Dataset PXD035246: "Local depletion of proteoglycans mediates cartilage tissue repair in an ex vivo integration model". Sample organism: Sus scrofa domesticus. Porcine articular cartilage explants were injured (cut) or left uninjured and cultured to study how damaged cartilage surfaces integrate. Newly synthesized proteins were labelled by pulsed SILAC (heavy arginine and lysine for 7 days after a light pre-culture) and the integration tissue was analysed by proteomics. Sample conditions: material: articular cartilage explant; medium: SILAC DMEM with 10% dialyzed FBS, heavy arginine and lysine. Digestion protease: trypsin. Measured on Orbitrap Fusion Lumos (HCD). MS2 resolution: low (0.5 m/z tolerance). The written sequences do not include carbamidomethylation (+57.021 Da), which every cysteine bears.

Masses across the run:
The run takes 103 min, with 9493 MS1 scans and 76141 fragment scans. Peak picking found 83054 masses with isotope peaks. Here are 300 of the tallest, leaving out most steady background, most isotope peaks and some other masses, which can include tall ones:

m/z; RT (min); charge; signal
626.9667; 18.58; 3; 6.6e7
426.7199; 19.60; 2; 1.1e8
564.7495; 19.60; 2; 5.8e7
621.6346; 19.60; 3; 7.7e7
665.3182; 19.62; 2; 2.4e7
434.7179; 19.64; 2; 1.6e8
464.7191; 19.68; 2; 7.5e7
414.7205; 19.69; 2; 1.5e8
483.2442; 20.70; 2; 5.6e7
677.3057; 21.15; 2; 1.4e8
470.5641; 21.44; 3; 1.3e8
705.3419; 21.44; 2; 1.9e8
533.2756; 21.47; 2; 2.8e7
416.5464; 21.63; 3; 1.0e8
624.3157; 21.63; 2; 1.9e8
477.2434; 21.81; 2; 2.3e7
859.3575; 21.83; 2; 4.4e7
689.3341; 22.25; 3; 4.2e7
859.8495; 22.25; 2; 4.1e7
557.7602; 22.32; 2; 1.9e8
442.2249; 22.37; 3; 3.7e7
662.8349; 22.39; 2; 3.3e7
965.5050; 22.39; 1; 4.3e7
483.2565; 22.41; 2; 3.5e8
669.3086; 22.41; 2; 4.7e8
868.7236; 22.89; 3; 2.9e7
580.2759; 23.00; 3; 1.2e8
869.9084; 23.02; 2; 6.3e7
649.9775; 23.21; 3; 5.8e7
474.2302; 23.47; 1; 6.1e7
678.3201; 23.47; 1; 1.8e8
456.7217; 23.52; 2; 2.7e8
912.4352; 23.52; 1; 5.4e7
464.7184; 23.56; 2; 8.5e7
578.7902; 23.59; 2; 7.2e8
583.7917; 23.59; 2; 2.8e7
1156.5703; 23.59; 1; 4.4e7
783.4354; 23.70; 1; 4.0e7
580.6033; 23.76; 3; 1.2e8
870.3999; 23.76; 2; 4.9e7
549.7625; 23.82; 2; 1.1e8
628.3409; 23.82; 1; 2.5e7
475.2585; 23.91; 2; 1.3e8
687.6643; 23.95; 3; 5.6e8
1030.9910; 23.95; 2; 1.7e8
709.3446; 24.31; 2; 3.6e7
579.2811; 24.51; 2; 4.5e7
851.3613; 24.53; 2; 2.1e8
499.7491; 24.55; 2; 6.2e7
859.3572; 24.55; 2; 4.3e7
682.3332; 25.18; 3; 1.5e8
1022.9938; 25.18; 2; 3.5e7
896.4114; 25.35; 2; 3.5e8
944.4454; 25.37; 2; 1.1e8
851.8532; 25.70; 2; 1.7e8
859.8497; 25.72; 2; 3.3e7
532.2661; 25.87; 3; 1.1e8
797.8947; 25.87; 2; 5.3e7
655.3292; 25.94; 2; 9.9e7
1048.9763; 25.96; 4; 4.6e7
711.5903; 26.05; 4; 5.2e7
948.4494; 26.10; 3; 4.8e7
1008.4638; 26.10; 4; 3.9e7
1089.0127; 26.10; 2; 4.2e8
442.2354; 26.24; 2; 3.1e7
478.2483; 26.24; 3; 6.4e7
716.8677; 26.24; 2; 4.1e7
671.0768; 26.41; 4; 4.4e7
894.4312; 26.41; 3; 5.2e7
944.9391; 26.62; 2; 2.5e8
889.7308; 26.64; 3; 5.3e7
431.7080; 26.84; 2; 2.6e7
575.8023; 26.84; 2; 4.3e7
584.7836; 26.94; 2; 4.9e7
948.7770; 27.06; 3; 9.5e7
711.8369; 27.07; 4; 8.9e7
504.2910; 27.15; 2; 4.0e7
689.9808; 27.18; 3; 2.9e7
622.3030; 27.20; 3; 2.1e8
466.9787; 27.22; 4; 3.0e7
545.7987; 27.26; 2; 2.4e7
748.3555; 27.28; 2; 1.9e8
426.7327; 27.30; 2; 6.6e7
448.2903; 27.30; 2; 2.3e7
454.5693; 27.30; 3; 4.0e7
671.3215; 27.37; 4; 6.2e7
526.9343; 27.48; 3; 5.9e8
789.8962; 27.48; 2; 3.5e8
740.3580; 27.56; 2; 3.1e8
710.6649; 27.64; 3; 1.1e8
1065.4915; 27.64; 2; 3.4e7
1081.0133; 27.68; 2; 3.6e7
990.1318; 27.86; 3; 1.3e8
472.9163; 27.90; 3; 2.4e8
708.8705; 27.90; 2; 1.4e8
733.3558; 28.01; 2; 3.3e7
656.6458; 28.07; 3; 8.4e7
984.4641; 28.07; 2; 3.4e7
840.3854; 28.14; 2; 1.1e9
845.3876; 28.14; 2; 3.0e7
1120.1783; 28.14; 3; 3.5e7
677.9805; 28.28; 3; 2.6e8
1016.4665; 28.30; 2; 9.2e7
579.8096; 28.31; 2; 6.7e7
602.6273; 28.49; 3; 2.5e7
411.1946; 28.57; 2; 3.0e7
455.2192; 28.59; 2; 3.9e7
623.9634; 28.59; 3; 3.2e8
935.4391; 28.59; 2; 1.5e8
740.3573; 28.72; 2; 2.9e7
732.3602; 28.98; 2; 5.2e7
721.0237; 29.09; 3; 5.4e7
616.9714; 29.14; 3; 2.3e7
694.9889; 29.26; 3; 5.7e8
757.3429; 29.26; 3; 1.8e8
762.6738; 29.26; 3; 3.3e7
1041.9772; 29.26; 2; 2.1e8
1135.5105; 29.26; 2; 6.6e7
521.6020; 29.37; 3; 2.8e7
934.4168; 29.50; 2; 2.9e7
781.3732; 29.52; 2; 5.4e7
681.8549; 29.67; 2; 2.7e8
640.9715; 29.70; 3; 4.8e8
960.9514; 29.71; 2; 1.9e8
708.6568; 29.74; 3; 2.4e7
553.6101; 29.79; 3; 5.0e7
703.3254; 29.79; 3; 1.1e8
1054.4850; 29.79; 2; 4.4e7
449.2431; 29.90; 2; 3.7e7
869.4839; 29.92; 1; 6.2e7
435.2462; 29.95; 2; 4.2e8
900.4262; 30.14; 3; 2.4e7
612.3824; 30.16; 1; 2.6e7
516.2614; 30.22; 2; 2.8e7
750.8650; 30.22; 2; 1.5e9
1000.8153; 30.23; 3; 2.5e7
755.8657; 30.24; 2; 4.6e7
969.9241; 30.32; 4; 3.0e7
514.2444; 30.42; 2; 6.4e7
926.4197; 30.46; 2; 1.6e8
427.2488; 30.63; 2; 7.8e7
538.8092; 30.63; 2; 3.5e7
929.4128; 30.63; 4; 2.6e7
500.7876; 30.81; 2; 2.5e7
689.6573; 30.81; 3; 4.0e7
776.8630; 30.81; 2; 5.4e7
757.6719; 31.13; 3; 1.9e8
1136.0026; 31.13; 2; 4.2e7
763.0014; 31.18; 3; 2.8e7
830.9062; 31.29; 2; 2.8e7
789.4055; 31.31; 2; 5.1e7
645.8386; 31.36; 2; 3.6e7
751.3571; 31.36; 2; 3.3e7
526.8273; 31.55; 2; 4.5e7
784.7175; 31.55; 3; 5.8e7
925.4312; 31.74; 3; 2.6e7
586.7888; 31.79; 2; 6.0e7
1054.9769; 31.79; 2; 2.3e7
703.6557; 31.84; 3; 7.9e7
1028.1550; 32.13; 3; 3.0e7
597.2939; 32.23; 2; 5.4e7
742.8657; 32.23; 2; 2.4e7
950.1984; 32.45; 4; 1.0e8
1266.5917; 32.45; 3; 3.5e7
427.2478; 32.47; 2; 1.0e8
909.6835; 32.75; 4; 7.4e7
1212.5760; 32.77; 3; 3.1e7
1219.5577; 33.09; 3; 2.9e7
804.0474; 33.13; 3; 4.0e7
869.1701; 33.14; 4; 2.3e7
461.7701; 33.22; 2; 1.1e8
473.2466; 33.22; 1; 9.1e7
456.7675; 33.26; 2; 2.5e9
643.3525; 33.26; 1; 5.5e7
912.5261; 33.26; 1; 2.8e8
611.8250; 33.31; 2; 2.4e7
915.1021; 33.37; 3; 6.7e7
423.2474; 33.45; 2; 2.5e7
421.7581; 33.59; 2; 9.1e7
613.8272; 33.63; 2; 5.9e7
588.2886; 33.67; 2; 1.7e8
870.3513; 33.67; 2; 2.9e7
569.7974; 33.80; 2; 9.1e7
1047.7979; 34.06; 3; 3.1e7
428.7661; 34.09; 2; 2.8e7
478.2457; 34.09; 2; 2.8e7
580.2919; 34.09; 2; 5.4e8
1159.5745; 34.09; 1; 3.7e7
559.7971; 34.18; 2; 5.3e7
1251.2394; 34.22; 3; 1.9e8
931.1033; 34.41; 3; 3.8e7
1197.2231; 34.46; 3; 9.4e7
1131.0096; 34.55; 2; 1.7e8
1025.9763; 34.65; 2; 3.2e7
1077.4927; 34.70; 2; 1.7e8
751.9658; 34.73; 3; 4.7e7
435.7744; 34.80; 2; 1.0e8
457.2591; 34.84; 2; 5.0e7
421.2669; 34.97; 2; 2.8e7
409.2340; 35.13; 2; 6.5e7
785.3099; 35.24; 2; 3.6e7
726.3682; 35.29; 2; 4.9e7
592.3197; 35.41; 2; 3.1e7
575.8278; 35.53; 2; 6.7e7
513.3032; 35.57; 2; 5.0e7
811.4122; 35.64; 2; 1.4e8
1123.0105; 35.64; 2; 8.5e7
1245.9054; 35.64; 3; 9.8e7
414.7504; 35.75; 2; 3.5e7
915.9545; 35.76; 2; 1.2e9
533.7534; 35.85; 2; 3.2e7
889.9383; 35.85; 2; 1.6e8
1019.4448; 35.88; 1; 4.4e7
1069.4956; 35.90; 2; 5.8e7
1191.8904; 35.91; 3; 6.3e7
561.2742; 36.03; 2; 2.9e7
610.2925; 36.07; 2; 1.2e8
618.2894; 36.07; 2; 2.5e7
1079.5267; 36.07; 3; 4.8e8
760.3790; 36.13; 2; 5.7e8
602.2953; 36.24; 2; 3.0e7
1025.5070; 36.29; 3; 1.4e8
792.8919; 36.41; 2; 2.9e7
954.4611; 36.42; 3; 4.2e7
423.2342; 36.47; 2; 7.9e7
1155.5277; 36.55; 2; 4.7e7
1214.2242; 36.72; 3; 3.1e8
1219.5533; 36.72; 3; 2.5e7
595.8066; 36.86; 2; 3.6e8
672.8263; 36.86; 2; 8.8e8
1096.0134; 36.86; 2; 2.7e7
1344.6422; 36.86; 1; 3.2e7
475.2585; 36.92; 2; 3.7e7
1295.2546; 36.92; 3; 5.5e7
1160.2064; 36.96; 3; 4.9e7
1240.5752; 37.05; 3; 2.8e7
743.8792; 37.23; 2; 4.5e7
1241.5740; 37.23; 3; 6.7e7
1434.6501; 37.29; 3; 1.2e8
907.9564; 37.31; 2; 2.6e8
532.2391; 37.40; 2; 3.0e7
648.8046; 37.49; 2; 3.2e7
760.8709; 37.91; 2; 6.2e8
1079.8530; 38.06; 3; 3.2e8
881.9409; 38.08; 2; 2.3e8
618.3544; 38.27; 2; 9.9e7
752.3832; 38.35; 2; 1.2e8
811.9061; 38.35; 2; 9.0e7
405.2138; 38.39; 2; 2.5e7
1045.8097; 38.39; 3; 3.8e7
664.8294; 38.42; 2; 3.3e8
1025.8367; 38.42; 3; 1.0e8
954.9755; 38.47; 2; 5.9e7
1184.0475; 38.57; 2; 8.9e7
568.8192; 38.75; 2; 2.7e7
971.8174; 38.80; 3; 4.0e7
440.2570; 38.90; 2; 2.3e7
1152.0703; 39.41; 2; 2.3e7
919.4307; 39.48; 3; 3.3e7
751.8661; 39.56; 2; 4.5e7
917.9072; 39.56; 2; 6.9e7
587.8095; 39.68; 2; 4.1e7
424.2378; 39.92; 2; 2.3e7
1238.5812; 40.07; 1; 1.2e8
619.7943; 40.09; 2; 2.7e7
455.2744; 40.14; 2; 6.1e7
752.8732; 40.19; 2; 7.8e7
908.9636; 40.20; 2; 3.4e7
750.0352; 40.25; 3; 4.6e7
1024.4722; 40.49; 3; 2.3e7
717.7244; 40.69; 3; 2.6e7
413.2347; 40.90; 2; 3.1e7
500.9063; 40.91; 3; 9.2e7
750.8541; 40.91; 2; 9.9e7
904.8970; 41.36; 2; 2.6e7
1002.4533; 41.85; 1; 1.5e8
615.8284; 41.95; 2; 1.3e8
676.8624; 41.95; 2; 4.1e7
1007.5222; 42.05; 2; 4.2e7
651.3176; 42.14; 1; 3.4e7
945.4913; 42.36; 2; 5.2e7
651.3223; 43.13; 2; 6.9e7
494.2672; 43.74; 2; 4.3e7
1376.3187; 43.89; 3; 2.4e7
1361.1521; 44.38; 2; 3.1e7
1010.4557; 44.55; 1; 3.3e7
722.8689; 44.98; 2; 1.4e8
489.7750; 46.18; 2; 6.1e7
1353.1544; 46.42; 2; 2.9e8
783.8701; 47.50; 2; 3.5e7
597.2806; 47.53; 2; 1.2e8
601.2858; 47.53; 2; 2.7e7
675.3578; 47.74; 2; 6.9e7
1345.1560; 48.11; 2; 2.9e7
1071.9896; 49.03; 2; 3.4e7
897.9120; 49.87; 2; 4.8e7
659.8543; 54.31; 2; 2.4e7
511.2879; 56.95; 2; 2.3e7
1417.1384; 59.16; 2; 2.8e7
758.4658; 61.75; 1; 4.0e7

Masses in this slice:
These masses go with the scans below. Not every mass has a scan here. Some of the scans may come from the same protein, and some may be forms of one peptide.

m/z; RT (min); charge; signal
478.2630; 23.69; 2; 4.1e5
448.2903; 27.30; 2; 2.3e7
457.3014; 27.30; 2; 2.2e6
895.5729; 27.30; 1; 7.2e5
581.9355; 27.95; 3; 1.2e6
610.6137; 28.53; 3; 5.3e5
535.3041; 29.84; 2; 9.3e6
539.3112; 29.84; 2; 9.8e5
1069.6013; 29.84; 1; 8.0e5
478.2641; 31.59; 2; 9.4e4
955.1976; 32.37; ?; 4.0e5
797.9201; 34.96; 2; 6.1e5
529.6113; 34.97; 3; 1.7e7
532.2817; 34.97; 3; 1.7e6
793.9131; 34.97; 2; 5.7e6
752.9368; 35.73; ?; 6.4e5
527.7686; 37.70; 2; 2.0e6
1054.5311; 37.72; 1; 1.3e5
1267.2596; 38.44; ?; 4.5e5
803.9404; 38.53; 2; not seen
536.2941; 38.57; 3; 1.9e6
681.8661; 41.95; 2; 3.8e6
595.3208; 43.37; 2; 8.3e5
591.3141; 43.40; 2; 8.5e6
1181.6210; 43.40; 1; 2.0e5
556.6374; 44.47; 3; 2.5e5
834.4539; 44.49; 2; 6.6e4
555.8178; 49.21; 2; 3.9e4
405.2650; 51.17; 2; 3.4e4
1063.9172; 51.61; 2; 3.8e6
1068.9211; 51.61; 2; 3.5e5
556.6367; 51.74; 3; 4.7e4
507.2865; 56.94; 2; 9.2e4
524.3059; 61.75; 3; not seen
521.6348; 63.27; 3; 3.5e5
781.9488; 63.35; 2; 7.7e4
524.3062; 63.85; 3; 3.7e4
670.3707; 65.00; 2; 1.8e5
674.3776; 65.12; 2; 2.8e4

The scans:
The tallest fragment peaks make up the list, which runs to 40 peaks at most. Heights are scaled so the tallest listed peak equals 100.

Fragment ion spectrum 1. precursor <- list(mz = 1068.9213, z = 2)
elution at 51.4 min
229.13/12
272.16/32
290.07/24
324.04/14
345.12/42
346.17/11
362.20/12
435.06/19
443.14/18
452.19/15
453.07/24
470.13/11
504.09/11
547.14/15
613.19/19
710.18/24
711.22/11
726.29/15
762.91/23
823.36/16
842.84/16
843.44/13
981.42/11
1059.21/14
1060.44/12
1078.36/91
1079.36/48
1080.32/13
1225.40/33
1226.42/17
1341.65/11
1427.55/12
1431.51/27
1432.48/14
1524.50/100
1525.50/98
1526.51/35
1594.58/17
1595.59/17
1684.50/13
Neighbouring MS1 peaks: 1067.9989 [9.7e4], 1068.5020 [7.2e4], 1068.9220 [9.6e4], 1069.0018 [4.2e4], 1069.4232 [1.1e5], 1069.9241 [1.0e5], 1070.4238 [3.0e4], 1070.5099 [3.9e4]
Rank 1: ECYCPSDFPSALYCDSR(+10.01)
Conf.: almost certain, 99%
Protein: Proline and arginine rich end leucine rich repeat protein (PRELP, A0A8D0N186)
Ion assignments: 272.16 (y2); 547.14 (y4); 823.36 (y6); 981.42 (y8); 1078.36 (y9); 1225.40 (y10); 1524.50 (y13); 762.91 (y13++); 1684.50 (y14); 842.84 (y14++); 290.07 (b2); 453.07 (b3); 613.19 (b4); 1059.21 (b8); 435.06 (b3-H2O); 710.18 (b5 or y5); 1427.55 (y12 or b12); 1079.36 (y9 M+1); 1226.42 (y10 M+1); 1525.50 (y13 M+1)

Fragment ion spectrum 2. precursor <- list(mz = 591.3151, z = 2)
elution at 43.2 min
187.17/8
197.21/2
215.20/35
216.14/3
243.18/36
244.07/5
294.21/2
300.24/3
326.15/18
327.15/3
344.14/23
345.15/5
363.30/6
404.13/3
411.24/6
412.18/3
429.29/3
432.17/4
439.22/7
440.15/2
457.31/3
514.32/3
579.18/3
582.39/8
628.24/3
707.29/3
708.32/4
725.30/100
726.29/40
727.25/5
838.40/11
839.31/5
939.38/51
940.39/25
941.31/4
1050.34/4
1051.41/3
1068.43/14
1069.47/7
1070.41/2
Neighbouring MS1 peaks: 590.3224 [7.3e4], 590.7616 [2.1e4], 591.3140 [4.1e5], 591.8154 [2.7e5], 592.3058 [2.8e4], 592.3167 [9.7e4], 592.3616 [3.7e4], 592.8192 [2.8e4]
Rank 1: IETIPNGYFK
Conf.: almost certain, 99%
Protein: Proline and arginine rich end leucine rich repeat protein (PRELP, A0A8D0N186)
Ion assignments: 294.21 (y2); 514.32 (y4); 628.24 (y5); 725.30 (y6); 838.40 (y7); 939.38 (y8); 1068.43 (y9); 243.18 (b2); 344.14 (b3); 326.15 (b3-H2O); 215.20 (a2); 429.29 (a4); 582.39 (p-H2O++); 726.29 (y6 M+1); 839.31 (y7 M+1); 940.39 (y8 M+1); 1069.47 (y9 M+1)

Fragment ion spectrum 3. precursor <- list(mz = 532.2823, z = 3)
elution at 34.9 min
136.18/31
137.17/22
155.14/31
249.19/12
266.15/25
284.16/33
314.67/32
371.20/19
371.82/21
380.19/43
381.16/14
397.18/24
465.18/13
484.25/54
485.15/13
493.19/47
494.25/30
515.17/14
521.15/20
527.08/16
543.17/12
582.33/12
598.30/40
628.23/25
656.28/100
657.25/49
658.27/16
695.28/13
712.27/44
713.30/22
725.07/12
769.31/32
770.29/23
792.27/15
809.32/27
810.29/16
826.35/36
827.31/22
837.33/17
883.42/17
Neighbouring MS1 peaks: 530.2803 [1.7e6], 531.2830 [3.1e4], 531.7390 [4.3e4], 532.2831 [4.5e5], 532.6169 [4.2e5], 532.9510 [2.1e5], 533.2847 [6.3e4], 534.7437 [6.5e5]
Rank 1: LEHLYLNNNSIEK(+8.01)
Conf.: almost certain, 99%
Protein: Proline and arginine rich end leucine rich repeat protein (PRELP, A0A8D0N186)
Ion assignments: 155.14 (y1); 284.16 (y2); 397.18 (y3); 484.25 (y4); 598.30 (y5); 712.27 (y6); 826.35 (y7); 380.19 (b3); 493.19 (b4); 769.31 (b6); 883.42 (b7); 266.15 (y2-H2O); 695.28 (y6-NH3); 809.32 (y7-NH3); 656.28 (b5 or b11++); 136.18 (Y immonium); 381.16 (b3 M+1); 485.15 (y4 M+1); 713.30 (y6 M+1); 810.29 (y7-NH3 M+1); 827.31 (y7 M+1)

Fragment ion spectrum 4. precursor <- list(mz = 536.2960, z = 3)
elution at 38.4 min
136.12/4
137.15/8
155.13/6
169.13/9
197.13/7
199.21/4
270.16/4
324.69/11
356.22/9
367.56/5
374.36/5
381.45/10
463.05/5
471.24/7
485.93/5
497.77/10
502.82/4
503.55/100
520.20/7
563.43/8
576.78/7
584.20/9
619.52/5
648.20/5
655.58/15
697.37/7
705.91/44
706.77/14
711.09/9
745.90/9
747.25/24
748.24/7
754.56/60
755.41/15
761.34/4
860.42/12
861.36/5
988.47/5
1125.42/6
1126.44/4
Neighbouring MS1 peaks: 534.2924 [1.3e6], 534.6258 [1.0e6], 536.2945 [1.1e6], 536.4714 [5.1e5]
Rank 1: VPTAIHQLYLDSNK(+8.01)
Conf.: almost certain, 99%
Protein: Proline and arginine rich end leucine rich repeat protein (PRELP, A0A8D0N186)
Ion assignments: 155.13 (y1); 356.22 (y3); 471.24 (y4); 584.20 (y5); 988.47 (y8); 1125.42 (y9); 563.43 (y9++); 655.58 (y11++); 705.91 (y12++); 754.56 (y13++); 197.13 (b2); 137.15 (y1-H2O); 169.13 (a2); 270.16 (a3); 503.55 (y13+++ or b9-H2O++); 745.90 (y13-NH3++ or y13-H2O++); 747.25 (y6 or b7); 860.42 (y7 or b8); 136.12 (Y immonium); 1126.44 (y9 M+1)

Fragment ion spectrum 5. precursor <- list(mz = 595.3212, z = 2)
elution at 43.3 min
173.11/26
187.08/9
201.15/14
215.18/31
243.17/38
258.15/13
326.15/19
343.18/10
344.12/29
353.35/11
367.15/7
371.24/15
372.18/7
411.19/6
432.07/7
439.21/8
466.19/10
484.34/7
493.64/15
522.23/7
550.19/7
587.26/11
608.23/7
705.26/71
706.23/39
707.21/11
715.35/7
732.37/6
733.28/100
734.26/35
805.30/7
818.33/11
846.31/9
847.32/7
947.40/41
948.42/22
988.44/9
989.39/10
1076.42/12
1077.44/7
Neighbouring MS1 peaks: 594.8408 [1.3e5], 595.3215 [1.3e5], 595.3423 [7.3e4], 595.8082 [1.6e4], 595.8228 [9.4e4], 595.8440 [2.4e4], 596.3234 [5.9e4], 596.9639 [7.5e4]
Relative to scan 2, this peptide measures about 8.01 Da heavier. Shared peaks include scan 2's b2 and b3. Moved by the same mass: scan 2's y4 to 522.23, y6 to 733.28, y7 to 846.31, y8 to 947.40, y9 to 1076.42.
Rank 1: IETIPNGYFK(+8.01)
Conf.: almost certain, 99%
Protein: Proline and arginine rich end leucine rich repeat protein (PRELP, A0A8D0N186)
Ion assignments: 522.23 (y4); 733.28 (y6); 367.15 (y6++); 846.31 (y7); 947.40 (y8); 1076.42 (y9); 243.17 (b2); 344.12 (b3); 715.35 (y6-H2O); 326.15 (b3-H2O); 439.21 (b4-H2O); 215.18 (a2); 587.26 (p-NH3++); 734.26 (y6 M+1); 948.42 (y8 M+1); 1077.44 (y9 M+1)

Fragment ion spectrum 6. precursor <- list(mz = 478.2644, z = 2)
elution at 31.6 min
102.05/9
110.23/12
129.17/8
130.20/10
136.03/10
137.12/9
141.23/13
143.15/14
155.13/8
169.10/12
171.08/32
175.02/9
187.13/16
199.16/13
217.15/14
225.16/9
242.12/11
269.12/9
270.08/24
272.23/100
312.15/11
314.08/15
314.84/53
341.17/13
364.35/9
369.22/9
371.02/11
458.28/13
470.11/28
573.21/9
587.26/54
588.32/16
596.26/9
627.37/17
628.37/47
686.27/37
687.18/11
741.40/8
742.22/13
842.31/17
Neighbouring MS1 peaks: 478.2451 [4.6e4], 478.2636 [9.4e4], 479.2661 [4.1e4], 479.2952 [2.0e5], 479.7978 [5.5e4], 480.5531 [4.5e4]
Rank 1: LGVVAEDPR
Conf.: almost certain, 99%
Protein: HHIP like 2 (A0A8D1I8N2)
Ion assignments: 175.02 (y1); 272.23 (y2); 587.26 (y5); 686.27 (y6); 842.31 (y8); 171.08 (b2); 270.08 (b3); 369.22 (b4); 143.15 (a2); 242.12 (a3); 341.17 (a4); 588.32 (y5 M+1); 687.18 (y6 M+1)

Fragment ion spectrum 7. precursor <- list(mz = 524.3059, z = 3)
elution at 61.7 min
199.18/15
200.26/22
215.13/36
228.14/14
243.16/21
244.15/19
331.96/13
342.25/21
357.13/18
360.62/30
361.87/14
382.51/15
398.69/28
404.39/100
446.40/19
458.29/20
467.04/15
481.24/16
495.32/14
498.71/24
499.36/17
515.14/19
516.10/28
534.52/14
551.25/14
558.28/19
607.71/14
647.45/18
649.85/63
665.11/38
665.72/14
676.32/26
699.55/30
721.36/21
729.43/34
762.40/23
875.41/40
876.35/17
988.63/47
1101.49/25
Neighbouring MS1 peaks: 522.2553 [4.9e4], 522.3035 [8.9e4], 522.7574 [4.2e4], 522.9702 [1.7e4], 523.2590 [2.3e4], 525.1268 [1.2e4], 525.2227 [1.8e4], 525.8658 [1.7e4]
Rank 1: LENLLLLDLQHNK(+8.01)
Conf.: almost certain, 99%
Protein: Proline and arginine rich end leucine rich repeat protein (PRELP, A0A8D0N186)
Ion assignments: 534.52 (y4); 647.45 (y5); 762.40 (y6); 875.41 (y7); 988.63 (y8); 1101.49 (y9); 551.25 (y9++); 607.71 (y10++); 665.11 (y11++); 729.43 (y12++); 243.16 (b2); 357.13 (b3); 215.13 (a2); 876.35 (y7 M+1)

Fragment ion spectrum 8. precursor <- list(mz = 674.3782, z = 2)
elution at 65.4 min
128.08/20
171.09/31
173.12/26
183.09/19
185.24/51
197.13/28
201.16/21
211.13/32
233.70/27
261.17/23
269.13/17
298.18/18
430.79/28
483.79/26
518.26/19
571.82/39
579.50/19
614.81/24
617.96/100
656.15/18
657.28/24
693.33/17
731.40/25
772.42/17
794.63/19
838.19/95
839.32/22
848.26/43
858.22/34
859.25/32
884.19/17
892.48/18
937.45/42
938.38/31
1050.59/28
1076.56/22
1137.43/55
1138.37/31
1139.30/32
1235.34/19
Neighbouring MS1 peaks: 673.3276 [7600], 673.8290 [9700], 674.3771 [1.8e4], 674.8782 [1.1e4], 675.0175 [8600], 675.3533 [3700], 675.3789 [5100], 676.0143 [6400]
Rank 1: LPSLVFLYMEK(+8.01)
Conf.: almost certain, 99%
Protein: Proline and arginine rich end leucine rich repeat protein (PRELP, A0A8D0N186)
Ion assignments: 838.19 (y6); 937.45 (y7); 1050.59 (y8); 1137.43 (y9); 617.96 (y10++); 211.13 (b2); 298.18 (b3); 657.28 (b6); 183.09 (a2); 839.32 (y6 M+1); 938.38 (y7 M+1); 1138.37 (y9 M+1)

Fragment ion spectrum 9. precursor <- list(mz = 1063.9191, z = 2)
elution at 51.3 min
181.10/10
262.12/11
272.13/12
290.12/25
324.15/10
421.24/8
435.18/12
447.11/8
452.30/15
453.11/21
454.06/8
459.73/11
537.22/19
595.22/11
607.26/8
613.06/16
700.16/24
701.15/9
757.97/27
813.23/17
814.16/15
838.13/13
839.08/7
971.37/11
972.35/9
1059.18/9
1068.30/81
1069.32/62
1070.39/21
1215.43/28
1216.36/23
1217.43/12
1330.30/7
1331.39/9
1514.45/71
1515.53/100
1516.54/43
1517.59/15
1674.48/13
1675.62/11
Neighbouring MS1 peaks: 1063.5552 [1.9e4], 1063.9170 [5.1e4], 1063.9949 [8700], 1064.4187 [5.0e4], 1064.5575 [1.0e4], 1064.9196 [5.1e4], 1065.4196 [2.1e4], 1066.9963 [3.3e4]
Relative to scan 1, the neutral mass is about 10.00 Da lighter. Recurring here: scan 1's b2, b3, b4 and b8. Moved by the same mass: scan 1's y2 to 262.12, y4 to 537.22, y6 to 813.23, y8 to 971.37, y9 to 1068.30.
Rank 1: ECYCPSDFPSALYCDSR
Conf.: almost certain, 99%
Protein: Proline and arginine rich end leucine rich repeat protein (PRELP, A0A8D0N186)
Ion assignments: 262.12 (y2); 537.22 (y4); 700.16 (y5); 813.23 (y6); 971.37 (y8); 1068.30 (y9); 1215.43 (y10); 1330.30 (y11); 1514.45 (y13); 757.97 (y13++); 1674.48 (y14); 838.13 (y14++); 290.12 (b2); 453.11 (b3); 613.06 (b4); 1059.18 (b8); 272.13 (b2-H2O); 435.18 (b3-H2O); 595.22 (b4-H2O); 454.06 (b3 M+1); 701.15 (y5 M+1); 1069.32 (y9 M+1); 1216.36 (y10 M+1); 1675.62 (y14 M+1)

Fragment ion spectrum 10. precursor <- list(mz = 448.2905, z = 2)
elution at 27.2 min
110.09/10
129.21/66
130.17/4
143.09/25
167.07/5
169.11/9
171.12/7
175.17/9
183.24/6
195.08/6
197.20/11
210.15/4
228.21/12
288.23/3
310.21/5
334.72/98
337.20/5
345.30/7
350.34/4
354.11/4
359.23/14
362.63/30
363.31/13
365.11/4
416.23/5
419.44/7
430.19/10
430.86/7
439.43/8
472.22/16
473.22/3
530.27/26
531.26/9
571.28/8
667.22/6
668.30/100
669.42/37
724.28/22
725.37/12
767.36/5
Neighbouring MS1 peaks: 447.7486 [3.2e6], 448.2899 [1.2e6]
Rank 1: KVPVIPSR
Conf.: almost certain, 99%
Protein: Proline and arginine rich end leucine rich repeat protein (PRELP, A0A8D0N186)
Ion assignments: 175.17 (y1); 359.23 (y3); 472.22 (y4); 571.28 (y5); 668.30 (y6); 334.72 (y6++); 767.36 (y7); 228.21 (b2); 210.15 (b2-H2O); 439.43 (p-H2O++); 473.22 (y4 M+1); 669.42 (y6 M+1)

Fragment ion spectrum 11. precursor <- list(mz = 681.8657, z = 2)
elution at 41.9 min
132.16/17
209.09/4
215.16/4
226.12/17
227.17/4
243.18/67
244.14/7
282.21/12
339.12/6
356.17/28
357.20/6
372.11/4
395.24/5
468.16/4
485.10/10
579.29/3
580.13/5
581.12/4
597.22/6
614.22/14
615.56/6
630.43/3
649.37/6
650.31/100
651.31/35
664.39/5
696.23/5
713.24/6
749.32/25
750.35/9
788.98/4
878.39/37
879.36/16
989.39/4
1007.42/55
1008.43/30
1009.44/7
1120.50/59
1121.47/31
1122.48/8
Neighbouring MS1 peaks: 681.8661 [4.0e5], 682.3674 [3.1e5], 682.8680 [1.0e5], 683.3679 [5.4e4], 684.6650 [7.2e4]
Rank 1: NQLEEVPSALPR(+10.01)
Conf.: almost certain, 99%
Protein: Proline and arginine rich end leucine rich repeat protein (PRELP, A0A8D0N186)
Ion assignments: 282.21 (y2); 395.24 (y3); 650.31 (y6); 749.32 (y7); 878.39 (y8); 1007.42 (y9); 1120.50 (y10); 243.18 (b2); 356.17 (b3); 485.10 (b4); 614.22 (b5); 713.24 (b6); 989.39 (y9-H2O); 226.12 (b2-NH3); 339.12 (b3-NH3); 468.16 (b4-NH3); 597.22 (b5-NH3); 696.23 (b6-NH3); 215.16 (a2); 357.20 (b3 M+1); 651.31 (y6 M+1); 750.35 (y7 M+1); 1008.43 (y9 M+1); 1121.47 (y10 M+1)

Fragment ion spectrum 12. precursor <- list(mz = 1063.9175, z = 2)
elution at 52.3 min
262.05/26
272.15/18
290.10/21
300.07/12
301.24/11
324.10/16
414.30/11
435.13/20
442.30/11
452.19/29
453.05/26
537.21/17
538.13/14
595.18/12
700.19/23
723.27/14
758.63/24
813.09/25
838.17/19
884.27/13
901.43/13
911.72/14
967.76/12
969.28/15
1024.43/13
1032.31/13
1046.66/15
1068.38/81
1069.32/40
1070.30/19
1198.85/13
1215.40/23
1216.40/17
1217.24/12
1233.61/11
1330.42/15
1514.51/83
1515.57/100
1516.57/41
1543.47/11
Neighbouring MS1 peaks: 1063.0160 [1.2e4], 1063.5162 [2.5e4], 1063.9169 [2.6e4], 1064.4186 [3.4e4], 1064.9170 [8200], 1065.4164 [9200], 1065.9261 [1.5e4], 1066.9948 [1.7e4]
Same precursor as scan 9. Recurring here: that scan's b2, y4, y5, y6, y9, y10, y11 and y13.
Rank 1: ECYCPSDFPSALYCDSR
Conf.: almost certain, 99%
Protein: Proline and arginine rich end leucine rich repeat protein (PRELP, A0A8D0N186)
Ion assignments: 537.21 (y4); 700.19 (y5); 813.09 (y6); 884.27 (y7); 1068.38 (y9); 1215.40 (y10); 1330.42 (y11); 1514.51 (y13); 290.10 (b2); 272.15 (b2-H2O); 435.13 (b3-H2O); 595.18 (b4-H2O); 262.05 (y2 or a2); 1069.32 (y9 M+1); 1216.40 (y10 M+1)

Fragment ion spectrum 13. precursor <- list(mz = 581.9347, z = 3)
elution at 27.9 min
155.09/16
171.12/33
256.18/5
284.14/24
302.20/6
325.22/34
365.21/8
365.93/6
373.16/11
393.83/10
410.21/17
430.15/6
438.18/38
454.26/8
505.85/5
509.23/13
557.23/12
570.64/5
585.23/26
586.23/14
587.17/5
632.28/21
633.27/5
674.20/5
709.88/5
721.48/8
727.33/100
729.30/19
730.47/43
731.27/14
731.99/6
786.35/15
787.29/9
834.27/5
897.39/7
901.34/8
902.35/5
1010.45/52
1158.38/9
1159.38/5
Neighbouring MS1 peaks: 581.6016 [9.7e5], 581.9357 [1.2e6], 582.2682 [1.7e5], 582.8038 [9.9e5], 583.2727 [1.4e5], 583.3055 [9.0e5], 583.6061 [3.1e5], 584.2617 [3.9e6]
Rank 1: unidentified

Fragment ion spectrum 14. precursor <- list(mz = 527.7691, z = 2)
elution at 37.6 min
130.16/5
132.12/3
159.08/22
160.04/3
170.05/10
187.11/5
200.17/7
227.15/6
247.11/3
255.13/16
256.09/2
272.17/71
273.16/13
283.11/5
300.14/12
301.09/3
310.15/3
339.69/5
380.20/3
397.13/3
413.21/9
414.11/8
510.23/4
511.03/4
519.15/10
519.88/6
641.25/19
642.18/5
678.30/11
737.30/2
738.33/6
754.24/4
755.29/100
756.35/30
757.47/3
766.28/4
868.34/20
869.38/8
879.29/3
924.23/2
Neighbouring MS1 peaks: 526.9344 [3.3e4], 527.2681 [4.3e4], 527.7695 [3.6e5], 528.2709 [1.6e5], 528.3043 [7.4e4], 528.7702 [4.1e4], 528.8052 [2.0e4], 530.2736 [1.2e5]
Rank 1: WINLDNNR(+10.01)
Conf.: almost certain, 99%
Protein: Proline and arginine rich end leucine rich repeat protein (PRELP, A0A8D0N186)
Ion assignments: 413.21 (y3); 641.25 (y5); 755.29 (y6); 868.34 (y7); 300.14 (b2); 414.11 (b3); 737.30 (y6-H2O); 283.11 (b2-NH3); 397.13 (b3-NH3); 272.17 (a2); 869.38 (y7 M+1)

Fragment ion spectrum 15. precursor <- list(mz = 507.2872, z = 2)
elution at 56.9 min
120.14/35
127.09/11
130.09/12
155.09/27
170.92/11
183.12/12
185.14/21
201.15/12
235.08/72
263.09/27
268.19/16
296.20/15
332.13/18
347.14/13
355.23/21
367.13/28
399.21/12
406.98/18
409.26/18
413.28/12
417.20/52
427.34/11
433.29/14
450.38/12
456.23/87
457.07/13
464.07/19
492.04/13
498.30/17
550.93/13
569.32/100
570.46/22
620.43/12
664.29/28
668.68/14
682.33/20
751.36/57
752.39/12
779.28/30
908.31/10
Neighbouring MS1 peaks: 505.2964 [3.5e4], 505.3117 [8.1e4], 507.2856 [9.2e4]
Rank 1: SP(+15.99)MLITGIR(+10.01)
Conf.: highly likely, 95%
Protein: Pseudouridine synthase II N-terminal domain-containing protein (TRUB2, A0A8D1T2G5)
Ion assignments: 185.14 (y1); 355.23 (y3); 456.23 (y4); 569.32 (y5); 682.33 (y6); 201.15 (b2); 332.13 (b3); 183.12 (b2-H2O); 417.20 (a4); 498.30 (p-H2O++); 457.07 (y4 M+1); 570.46 (y5 M+1)

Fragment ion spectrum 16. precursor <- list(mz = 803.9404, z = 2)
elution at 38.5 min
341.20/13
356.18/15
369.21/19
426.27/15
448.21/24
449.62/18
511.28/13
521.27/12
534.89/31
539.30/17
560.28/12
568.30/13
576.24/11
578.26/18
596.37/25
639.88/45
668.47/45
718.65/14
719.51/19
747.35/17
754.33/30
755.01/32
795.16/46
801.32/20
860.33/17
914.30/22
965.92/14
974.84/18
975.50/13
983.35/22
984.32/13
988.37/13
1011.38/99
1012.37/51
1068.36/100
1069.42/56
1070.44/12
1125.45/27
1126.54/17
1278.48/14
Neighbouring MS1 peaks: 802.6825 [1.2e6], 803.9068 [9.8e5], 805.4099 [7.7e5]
The same neutral mass as scan 4, at another charge and at about the same time. Recurring here: scan 4's y3, y8, y9 and y13++.
Rank 1: VPTAIHQLYLDSNK(+8.01)
Conf.: almost certain, 99%
Protein: Proline and arginine rich end leucine rich repeat protein (PRELP, A0A8D0N186)
Ion assignments: 356.18 (y3); 988.37 (y8); 1125.45 (y9); 754.33 (y13++); 369.21 (b4); 341.20 (a4); 747.35 (y6 or b7); 860.33 (y7 or b8); 795.16 (p-H2O++); 1126.54 (y9 M+1)

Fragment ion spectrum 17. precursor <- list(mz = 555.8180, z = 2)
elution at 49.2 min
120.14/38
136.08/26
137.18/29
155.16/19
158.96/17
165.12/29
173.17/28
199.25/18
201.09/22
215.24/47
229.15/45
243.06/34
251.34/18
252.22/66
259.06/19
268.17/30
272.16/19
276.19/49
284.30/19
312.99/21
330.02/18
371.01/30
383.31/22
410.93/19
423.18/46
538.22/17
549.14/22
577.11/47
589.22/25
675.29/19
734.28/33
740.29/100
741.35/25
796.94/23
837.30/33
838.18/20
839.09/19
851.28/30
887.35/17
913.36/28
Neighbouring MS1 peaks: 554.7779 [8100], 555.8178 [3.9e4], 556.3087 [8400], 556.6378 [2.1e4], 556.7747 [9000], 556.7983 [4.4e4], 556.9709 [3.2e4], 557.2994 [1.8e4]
Rank 1: LEQPFLDLK(+8.01)
Conf.: almost certain, 99%
Protein: HHIP like 2 (A0A8D1I8N2)
Ion assignments: 155.16 (y1); 268.17 (y2); 383.31 (y3); 740.29 (y6); 243.06 (b2); 137.18 (y1-H2O); 215.24 (a2); 371.01 (b3 or y6++); 120.14 (F immonium); 741.35 (y6 M+1)

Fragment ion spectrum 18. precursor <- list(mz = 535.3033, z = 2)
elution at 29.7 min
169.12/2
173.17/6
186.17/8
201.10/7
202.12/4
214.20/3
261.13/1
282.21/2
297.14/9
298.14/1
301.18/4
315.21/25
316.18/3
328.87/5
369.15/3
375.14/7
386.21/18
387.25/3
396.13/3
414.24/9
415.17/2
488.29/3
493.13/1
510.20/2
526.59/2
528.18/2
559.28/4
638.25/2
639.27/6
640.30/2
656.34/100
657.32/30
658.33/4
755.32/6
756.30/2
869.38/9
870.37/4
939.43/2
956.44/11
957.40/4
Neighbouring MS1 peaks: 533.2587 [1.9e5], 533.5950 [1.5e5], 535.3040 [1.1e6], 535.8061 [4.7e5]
Rank 1: ISNVPAINNK
Conf.: almost certain, 99%
Protein: Proline and arginine rich end leucine rich repeat protein (PRELP, A0A8D0N186)
Ion assignments: 261.13 (y2); 375.14 (y3); 488.29 (y4); 559.28 (y5); 656.34 (y6); 328.87 (y6++); 755.32 (y7); 869.38 (y8); 956.44 (y9); 201.10 (b2); 315.21 (b3); 414.24 (b4); 638.25 (y6-H2O); 639.27 (y6-NH3); 939.43 (y9-NH3); 297.14 (b3-H2O); 396.13 (b4-H2O); 173.17 (a2); 386.21 (a4); 415.17 (b4 M+1); 640.30 (y6-NH3 M+1); 657.32 (y6 M+1); 756.30 (y7 M+1); 870.37 (y8 M+1); 957.40 (y9 M+1)

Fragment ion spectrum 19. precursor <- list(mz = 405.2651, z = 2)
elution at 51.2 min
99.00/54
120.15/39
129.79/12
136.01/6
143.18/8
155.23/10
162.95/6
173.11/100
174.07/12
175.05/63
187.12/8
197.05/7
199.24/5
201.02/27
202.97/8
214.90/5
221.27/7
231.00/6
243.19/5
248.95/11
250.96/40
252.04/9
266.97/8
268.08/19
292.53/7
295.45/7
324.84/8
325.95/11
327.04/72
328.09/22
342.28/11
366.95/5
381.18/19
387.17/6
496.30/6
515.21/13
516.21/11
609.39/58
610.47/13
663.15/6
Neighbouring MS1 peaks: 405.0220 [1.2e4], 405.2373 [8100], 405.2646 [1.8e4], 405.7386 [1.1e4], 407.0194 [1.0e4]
Rank 1: TVLDLLK(+8.01)
Conf.: highly likely, 95%
Protein: HHIP like 2 (A0A8D1I8N2)
Ion assignments: 155.23 (y1); 268.08 (y2); 381.18 (y3); 496.30 (y4); 609.39 (y5); 201.02 (b2); 173.11 (a2); 610.47 (y5 M+1)

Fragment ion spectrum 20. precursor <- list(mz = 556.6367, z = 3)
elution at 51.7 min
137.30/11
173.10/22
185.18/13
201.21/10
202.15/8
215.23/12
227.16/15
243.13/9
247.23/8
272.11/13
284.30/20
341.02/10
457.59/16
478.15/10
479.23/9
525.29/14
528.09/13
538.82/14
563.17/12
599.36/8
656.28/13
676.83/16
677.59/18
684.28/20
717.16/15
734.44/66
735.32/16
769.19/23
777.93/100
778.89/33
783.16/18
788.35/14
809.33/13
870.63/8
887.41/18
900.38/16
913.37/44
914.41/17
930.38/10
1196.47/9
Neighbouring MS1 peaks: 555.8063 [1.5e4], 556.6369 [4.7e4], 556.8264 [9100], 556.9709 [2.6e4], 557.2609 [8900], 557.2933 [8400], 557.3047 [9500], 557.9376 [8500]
Rank 1: LSDGVFK(+8.01)PDTFQGLK(+8.01)
Conf.: almost certain, 99%
Protein: Proline and arginine rich end leucine rich repeat protein (PRELP, A0A8D0N186)
Ion assignments: 227.16 (y4++); 913.37 (y8); 457.59 (y8++); 525.29 (y9++); 1196.47 (y10); 676.83 (y12++); 734.44 (y13++); 777.93 (y14++); 201.21 (b2); 173.10 (a2); 914.41 (y8 M+1)

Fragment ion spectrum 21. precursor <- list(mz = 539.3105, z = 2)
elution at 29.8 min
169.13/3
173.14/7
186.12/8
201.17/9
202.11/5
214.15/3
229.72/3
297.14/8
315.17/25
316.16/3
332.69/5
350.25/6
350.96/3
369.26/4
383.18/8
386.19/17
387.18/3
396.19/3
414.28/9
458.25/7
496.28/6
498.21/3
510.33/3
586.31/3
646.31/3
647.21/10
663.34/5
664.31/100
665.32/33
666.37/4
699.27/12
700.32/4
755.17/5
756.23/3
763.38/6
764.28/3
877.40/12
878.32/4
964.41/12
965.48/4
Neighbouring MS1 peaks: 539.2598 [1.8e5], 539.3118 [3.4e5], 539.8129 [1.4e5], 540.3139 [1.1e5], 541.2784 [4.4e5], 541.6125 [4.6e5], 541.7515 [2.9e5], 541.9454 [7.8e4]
Relative to scan 18, the neutral mass is about 8.01 Da heavier. Shared peaks include scan 18's b2, b3 and b4. Shifted by that mass, divided by the ion's charge: scan 18's y3 to 383.18, y4 to 496.28, y6 to 664.31, y6++ to 332.69, y7 to 763.38.
Rank 1: ISNVPAINNK(+8.01)
Conf.: almost certain, 99%
Protein: Proline and arginine rich end leucine rich repeat protein (PRELP, A0A8D0N186)
Ion assignments: 383.18 (y3); 496.28 (y4); 664.31 (y6); 332.69 (y6++); 763.38 (y7); 877.40 (y8); 964.41 (y9); 201.17 (b2); 315.17 (b3); 414.28 (b4); 646.31 (y6-H2O); 647.21 (y6-NH3); 297.14 (b3-H2O); 396.19 (b4-H2O); 173.14 (a2); 386.19 (a4); 665.32 (y6 M+1); 764.28 (y7 M+1); 878.32 (y8 M+1); 965.48 (y9 M+1)

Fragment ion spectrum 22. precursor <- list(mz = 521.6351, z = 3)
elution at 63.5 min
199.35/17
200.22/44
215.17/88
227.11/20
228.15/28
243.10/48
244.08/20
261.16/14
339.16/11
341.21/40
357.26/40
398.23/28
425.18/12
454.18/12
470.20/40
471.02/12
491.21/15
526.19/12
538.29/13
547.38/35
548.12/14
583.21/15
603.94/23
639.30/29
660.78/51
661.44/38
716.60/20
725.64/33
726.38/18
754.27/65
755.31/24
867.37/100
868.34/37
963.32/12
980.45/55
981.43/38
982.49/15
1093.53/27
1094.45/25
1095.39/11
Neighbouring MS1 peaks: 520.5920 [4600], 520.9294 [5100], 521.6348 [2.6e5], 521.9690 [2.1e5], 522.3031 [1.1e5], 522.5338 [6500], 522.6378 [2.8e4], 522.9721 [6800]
Relative to scan 7, the neutral mass is about 8.01 Da lighter. Shared peaks include that scan's b2 and b3. Moved by the same mass: scan 7's y4 to 526.19, y5 to 639.30, y6 to 754.27, y7 to 867.37, y8 to 980.45.
Rank 1: LENLLLLDLQHNK
Conf.: almost certain, 99%
Protein: Proline and arginine rich end leucine rich repeat protein (PRELP, A0A8D0N186)
Ion assignments: 261.16 (y2); 398.23 (y3); 526.19 (y4); 639.30 (y5); 754.27 (y6); 867.37 (y7); 980.45 (y8); 491.21 (y8++); 1093.53 (y9); 547.38 (y9++); 603.94 (y10++); 660.78 (y11++); 725.64 (y12++); 243.10 (b2); 357.26 (b3); 470.20 (b4); 425.18 (y7-H2O++); 538.29 (y9-H2O++); 339.16 (b3-H2O); 215.17 (a2); 454.18 (b8-H2O++ or b8-NH3++); 583.21 (b5 or b10++); 471.02 (b4 M+1); 755.31 (y6 M+1); 868.34 (y7 M+1); 981.43 (y8 M+1)

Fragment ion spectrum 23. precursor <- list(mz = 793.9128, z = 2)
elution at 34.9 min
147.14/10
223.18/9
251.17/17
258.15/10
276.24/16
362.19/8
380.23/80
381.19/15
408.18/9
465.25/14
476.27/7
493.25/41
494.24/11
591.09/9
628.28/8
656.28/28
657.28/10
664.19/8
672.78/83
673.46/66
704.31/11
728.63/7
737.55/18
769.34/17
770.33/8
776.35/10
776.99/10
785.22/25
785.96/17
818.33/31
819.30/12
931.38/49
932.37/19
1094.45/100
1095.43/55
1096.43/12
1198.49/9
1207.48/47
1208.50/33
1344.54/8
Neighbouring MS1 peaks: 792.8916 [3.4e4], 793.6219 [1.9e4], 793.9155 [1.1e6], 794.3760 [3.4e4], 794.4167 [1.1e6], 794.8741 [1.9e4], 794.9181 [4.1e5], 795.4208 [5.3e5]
Compared with scan 3, the neutral mass is about 8.01 Da lighter. The peaks in common include that scan's b3, b4 and b6. Shifted by that mass: that scan's y1 to 147.14, y2 to 276.24, y4 to 476.27, y6 to 704.31, y7 to 818.33.
Rank 1: LEHLYLNNNSIEK
Conf.: almost certain, 99%
Protein: Proline and arginine rich end leucine rich repeat protein (PRELP, A0A8D0N186)
Ion assignments: 147.14 (y1); 276.24 (y2); 476.27 (y4); 704.31 (y6); 818.33 (y7); 931.38 (y8); 1094.45 (y9); 1207.48 (y10); 1344.54 (y11); 672.78 (y11++); 737.55 (y12++); 380.23 (b3); 493.25 (b4); 656.28 (b5); 769.34 (b6); 1198.49 (b10); 258.15 (y2-H2O); 362.19 (b3-H2O); 465.25 (a4); 628.28 (a5); 381.19 (b3 M+1); 494.24 (b4 M+1); 657.28 (b5 M+1); 770.33 (b6 M+1); 819.30 (y7 M+1); 932.37 (y8 M+1); 1095.43 (y9 M+1); 1208.50 (y10 M+1)

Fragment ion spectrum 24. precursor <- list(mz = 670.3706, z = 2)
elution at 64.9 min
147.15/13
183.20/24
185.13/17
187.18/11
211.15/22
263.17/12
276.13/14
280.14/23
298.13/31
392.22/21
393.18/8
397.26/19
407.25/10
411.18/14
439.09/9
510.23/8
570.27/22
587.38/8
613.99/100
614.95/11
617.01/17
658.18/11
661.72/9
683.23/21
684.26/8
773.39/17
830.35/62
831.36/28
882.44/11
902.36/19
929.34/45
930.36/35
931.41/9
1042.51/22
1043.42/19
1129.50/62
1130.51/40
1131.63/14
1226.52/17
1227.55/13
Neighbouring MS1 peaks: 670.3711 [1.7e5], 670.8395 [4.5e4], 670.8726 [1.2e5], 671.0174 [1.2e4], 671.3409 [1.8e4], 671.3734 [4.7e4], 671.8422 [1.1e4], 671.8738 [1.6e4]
Relative to scan 8, this peptide measures about 8.02 Da lighter. Recurring here: scan 8's b2 and b3. Moved by the same mass, divided by the ion's charge: that scan's y6 to 830.35, y7 to 929.34, y8 to 1042.51, y9 to 1129.50, y10++ to 613.99.
Rank 1: LPSLVFLYMEK
Conf.: almost certain, 99%
Protein: Proline and arginine rich end leucine rich repeat protein (PRELP, A0A8D0N186)
Ion assignments: 147.15 (y1); 276.13 (y2); 407.25 (y3); 570.27 (y4); 683.23 (y5); 830.35 (y6); 929.34 (y7); 1042.51 (y8); 1129.50 (y9); 1226.52 (y10); 613.99 (y10++); 211.15 (b2); 298.13 (b3); 411.18 (b4); 510.23 (b5); 280.14 (b3-H2O); 183.20 (a2); 684.26 (y5 M+1); 831.36 (y6 M+1); 1130.51 (y9 M+1); 1227.55 (y10 M+1)

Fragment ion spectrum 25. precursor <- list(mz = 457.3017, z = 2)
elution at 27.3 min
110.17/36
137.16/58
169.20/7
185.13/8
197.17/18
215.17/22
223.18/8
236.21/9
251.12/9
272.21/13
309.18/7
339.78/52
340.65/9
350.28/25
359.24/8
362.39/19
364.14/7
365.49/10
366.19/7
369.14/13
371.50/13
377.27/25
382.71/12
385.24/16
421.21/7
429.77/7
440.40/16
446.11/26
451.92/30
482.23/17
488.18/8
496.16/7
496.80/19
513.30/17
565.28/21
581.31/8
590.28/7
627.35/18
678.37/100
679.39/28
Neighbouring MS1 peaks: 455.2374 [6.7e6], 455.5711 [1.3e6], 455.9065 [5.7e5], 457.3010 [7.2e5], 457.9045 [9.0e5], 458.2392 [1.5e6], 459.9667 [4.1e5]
Rank 1: K(+8.01)VPVIPSR(+10.01)
Conf.: almost certain, 99%
Protein: Proline and arginine rich end leucine rich repeat protein (PRELP, A0A8D0N186)
Ion assignments: 185.13 (y1); 272.21 (y2); 369.14 (y3); 482.23 (y4); 581.31 (y5); 678.37 (y6); 339.78 (y6++); 236.21 (b2); 679.39 (y6 M+1)

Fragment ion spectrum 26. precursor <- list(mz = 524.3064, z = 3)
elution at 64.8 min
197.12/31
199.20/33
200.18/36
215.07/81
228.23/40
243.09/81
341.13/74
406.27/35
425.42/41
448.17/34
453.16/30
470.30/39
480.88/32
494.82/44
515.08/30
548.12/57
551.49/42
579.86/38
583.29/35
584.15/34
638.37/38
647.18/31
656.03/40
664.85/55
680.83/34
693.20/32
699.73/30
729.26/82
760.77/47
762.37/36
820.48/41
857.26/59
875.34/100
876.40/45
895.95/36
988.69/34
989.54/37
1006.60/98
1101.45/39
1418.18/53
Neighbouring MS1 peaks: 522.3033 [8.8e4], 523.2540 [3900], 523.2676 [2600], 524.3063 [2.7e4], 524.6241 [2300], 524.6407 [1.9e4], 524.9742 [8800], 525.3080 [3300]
The same precursor as scan 7, but 3 min later. Recurring here: scan 7's y5, y6, y7, y8, y9, y9++, y11++ and y12++.
Rank 1: LENLLLLDLQHNK(+8.01)
Conf.: almost certain, 99%
Protein: Proline and arginine rich end leucine rich repeat protein (PRELP, A0A8D0N186)
Ion assignments: 406.27 (y3); 647.18 (y5); 762.37 (y6); 875.34 (y7); 988.69 (y8); 494.82 (y8++); 1101.45 (y9); 551.49 (y9++); 664.85 (y11++); 729.26 (y12++); 243.09 (b2); 470.30 (b4); 215.07 (a2); 583.29 (b5 or b10++); 876.40 (y7 M+1)

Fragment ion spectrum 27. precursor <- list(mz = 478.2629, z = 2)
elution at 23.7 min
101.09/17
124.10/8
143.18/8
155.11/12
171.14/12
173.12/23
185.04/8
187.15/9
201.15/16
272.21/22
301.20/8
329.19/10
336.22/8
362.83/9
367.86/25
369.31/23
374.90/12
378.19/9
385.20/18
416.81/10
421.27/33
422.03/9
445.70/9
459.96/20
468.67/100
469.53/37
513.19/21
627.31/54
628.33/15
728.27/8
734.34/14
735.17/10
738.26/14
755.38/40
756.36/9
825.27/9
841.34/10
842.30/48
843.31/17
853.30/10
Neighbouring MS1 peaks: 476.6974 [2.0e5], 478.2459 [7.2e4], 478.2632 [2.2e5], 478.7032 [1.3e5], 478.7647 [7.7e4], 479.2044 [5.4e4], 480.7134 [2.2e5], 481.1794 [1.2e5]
Rank 1: LSQNQISR(+10.01)
Conf.: almost certain, 99%
Protein: Proline and arginine rich end leucine rich repeat protein (PRELP, A0A8D0N186)
Ion assignments: 185.04 (y1); 272.21 (y2); 385.20 (y3); 513.19 (y4); 627.31 (y5); 755.38 (y6); 378.19 (y6++); 842.30 (y7); 201.15 (b2); 329.19 (b3); 738.26 (y6-NH3); 173.12 (a2); 301.20 (a3); 628.33 (y5 M+1); 756.36 (y6 M+1); 843.31 (y7 M+1)

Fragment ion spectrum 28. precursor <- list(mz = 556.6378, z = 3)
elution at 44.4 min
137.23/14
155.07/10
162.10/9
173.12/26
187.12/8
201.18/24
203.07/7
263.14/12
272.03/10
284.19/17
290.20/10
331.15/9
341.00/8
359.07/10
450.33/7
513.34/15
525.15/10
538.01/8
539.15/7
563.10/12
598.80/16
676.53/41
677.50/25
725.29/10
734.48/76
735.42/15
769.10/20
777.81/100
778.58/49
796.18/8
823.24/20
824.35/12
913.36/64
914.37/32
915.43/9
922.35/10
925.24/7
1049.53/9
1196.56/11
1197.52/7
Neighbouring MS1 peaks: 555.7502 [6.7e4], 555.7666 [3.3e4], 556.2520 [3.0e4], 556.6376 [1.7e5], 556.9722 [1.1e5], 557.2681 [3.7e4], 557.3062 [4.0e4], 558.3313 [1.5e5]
The same precursor as scan 20, but 7 min earlier. Recurring here: scan 20's b2, y8, y9++, y10, y12++, y13++ and y14++.
Rank 1: LSDGVFK(+8.01)PDTFQGLK(+8.01)
Conf.: almost certain, 99%
Protein: Proline and arginine rich end leucine rich repeat protein (PRELP, A0A8D0N186)
Ion assignments: 155.07 (y1); 913.36 (y8); 1049.53 (y9); 525.15 (y9++); 1196.56 (y10); 598.80 (y10++); 676.53 (y12++); 734.48 (y13++); 777.81 (y14++); 201.18 (b2); 187.12 (b4++); 725.29 (y13-H2O++); 173.12 (a2); 914.37 (y8 M+1)

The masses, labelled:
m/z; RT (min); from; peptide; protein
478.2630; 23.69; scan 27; LSQNQISR(+10.01); PRELP
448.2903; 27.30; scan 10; KVPVIPSR; PRELP
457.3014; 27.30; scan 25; K(+8.01)VPVIPSR(+10.01); PRELP
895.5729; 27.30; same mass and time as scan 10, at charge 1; KVPVIPSR; PRELP
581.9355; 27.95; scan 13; unknown; -
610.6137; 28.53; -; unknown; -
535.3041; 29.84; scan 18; ISNVPAINNK; PRELP
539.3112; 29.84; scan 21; ISNVPAINNK(+8.01); PRELP
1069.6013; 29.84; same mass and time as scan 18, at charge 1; ISNVPAINNK; PRELP
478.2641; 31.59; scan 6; LGVVAEDPR; HHIP like 2 (A0A8D1I8N2)
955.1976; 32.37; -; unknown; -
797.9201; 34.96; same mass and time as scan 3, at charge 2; LEHLYLNNNSIEK(+8.01); PRELP
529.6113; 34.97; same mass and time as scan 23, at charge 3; LEHLYLNNNSIEK; PRELP
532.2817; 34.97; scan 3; LEHLYLNNNSIEK(+8.01); PRELP
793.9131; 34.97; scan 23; LEHLYLNNNSIEK; PRELP
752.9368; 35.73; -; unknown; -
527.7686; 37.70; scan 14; WINLDNNR(+10.01); PRELP
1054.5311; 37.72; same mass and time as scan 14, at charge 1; WINLDNNR(+10.01); PRELP
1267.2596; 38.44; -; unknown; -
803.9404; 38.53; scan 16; VPTAIHQLYLDSNK(+8.01); PRELP
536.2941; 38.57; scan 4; VPTAIHQLYLDSNK(+8.01); PRELP
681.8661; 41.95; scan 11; NQLEEVPSALPR(+10.01); PRELP
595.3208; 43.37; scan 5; IETIPNGYFK(+8.01); PRELP
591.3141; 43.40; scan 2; IETIPNGYFK; PRELP
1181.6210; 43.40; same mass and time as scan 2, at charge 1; IETIPNGYFK; PRELP
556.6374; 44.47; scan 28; LSDGVFK(+8.01)PDTFQGLK(+8.01); PRELP
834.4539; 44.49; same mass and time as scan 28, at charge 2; LSDGVFK(+8.01)PDTFQGLK(+8.01); PRELP
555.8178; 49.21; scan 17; LEQPFLDLK(+8.01); HHIP like 2 (A0A8D1I8N2)
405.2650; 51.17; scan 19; TVLDLLK(+8.01); HHIP like 2 (A0A8D1I8N2)
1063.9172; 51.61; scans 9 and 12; ECYCPSDFPSALYCDSR; PRELP
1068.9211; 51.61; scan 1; ECYCPSDFPSALYCDSR(+10.01); PRELP
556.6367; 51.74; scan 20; LSDGVFK(+8.01)PDTFQGLK(+8.01); PRELP
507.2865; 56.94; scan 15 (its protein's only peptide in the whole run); SP(+15.99)MLITGIR(+10.01); TRUB2 (rests on one peptide)
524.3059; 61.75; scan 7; LENLLLLDLQHNK(+8.01); PRELP
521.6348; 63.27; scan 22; LENLLLLDLQHNK; PRELP
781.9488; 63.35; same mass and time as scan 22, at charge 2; LENLLLLDLQHNK; PRELP
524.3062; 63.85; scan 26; LENLLLLDLQHNK(+8.01); PRELP
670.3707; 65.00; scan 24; LPSLVFLYMEK; PRELP
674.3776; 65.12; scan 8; LPSLVFLYMEK(+8.01); PRELP

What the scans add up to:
- Scans 1, 2, 3, 4, 5, 7, 8, 9, 10, 11, 12, 14, 16, 18, 20, 21, 22, 23, 24, 25, 26, 27 and 28: 12 peptides of Proline and arginine rich end leucine rich repeat protein (PRELP, A0A8D0N186). These scans cover residues 118-134, 138-145, 172-179, 191-213, 220-227, 236-263, 282-305 and 345-367 of its 424 residues.
- Scans 6, 17 and 19: 3 peptides of HHIP like 2 (A0A8D1I8N2). These scans cover residues 399-407, 456-464 and 836-842 of its 935 residues.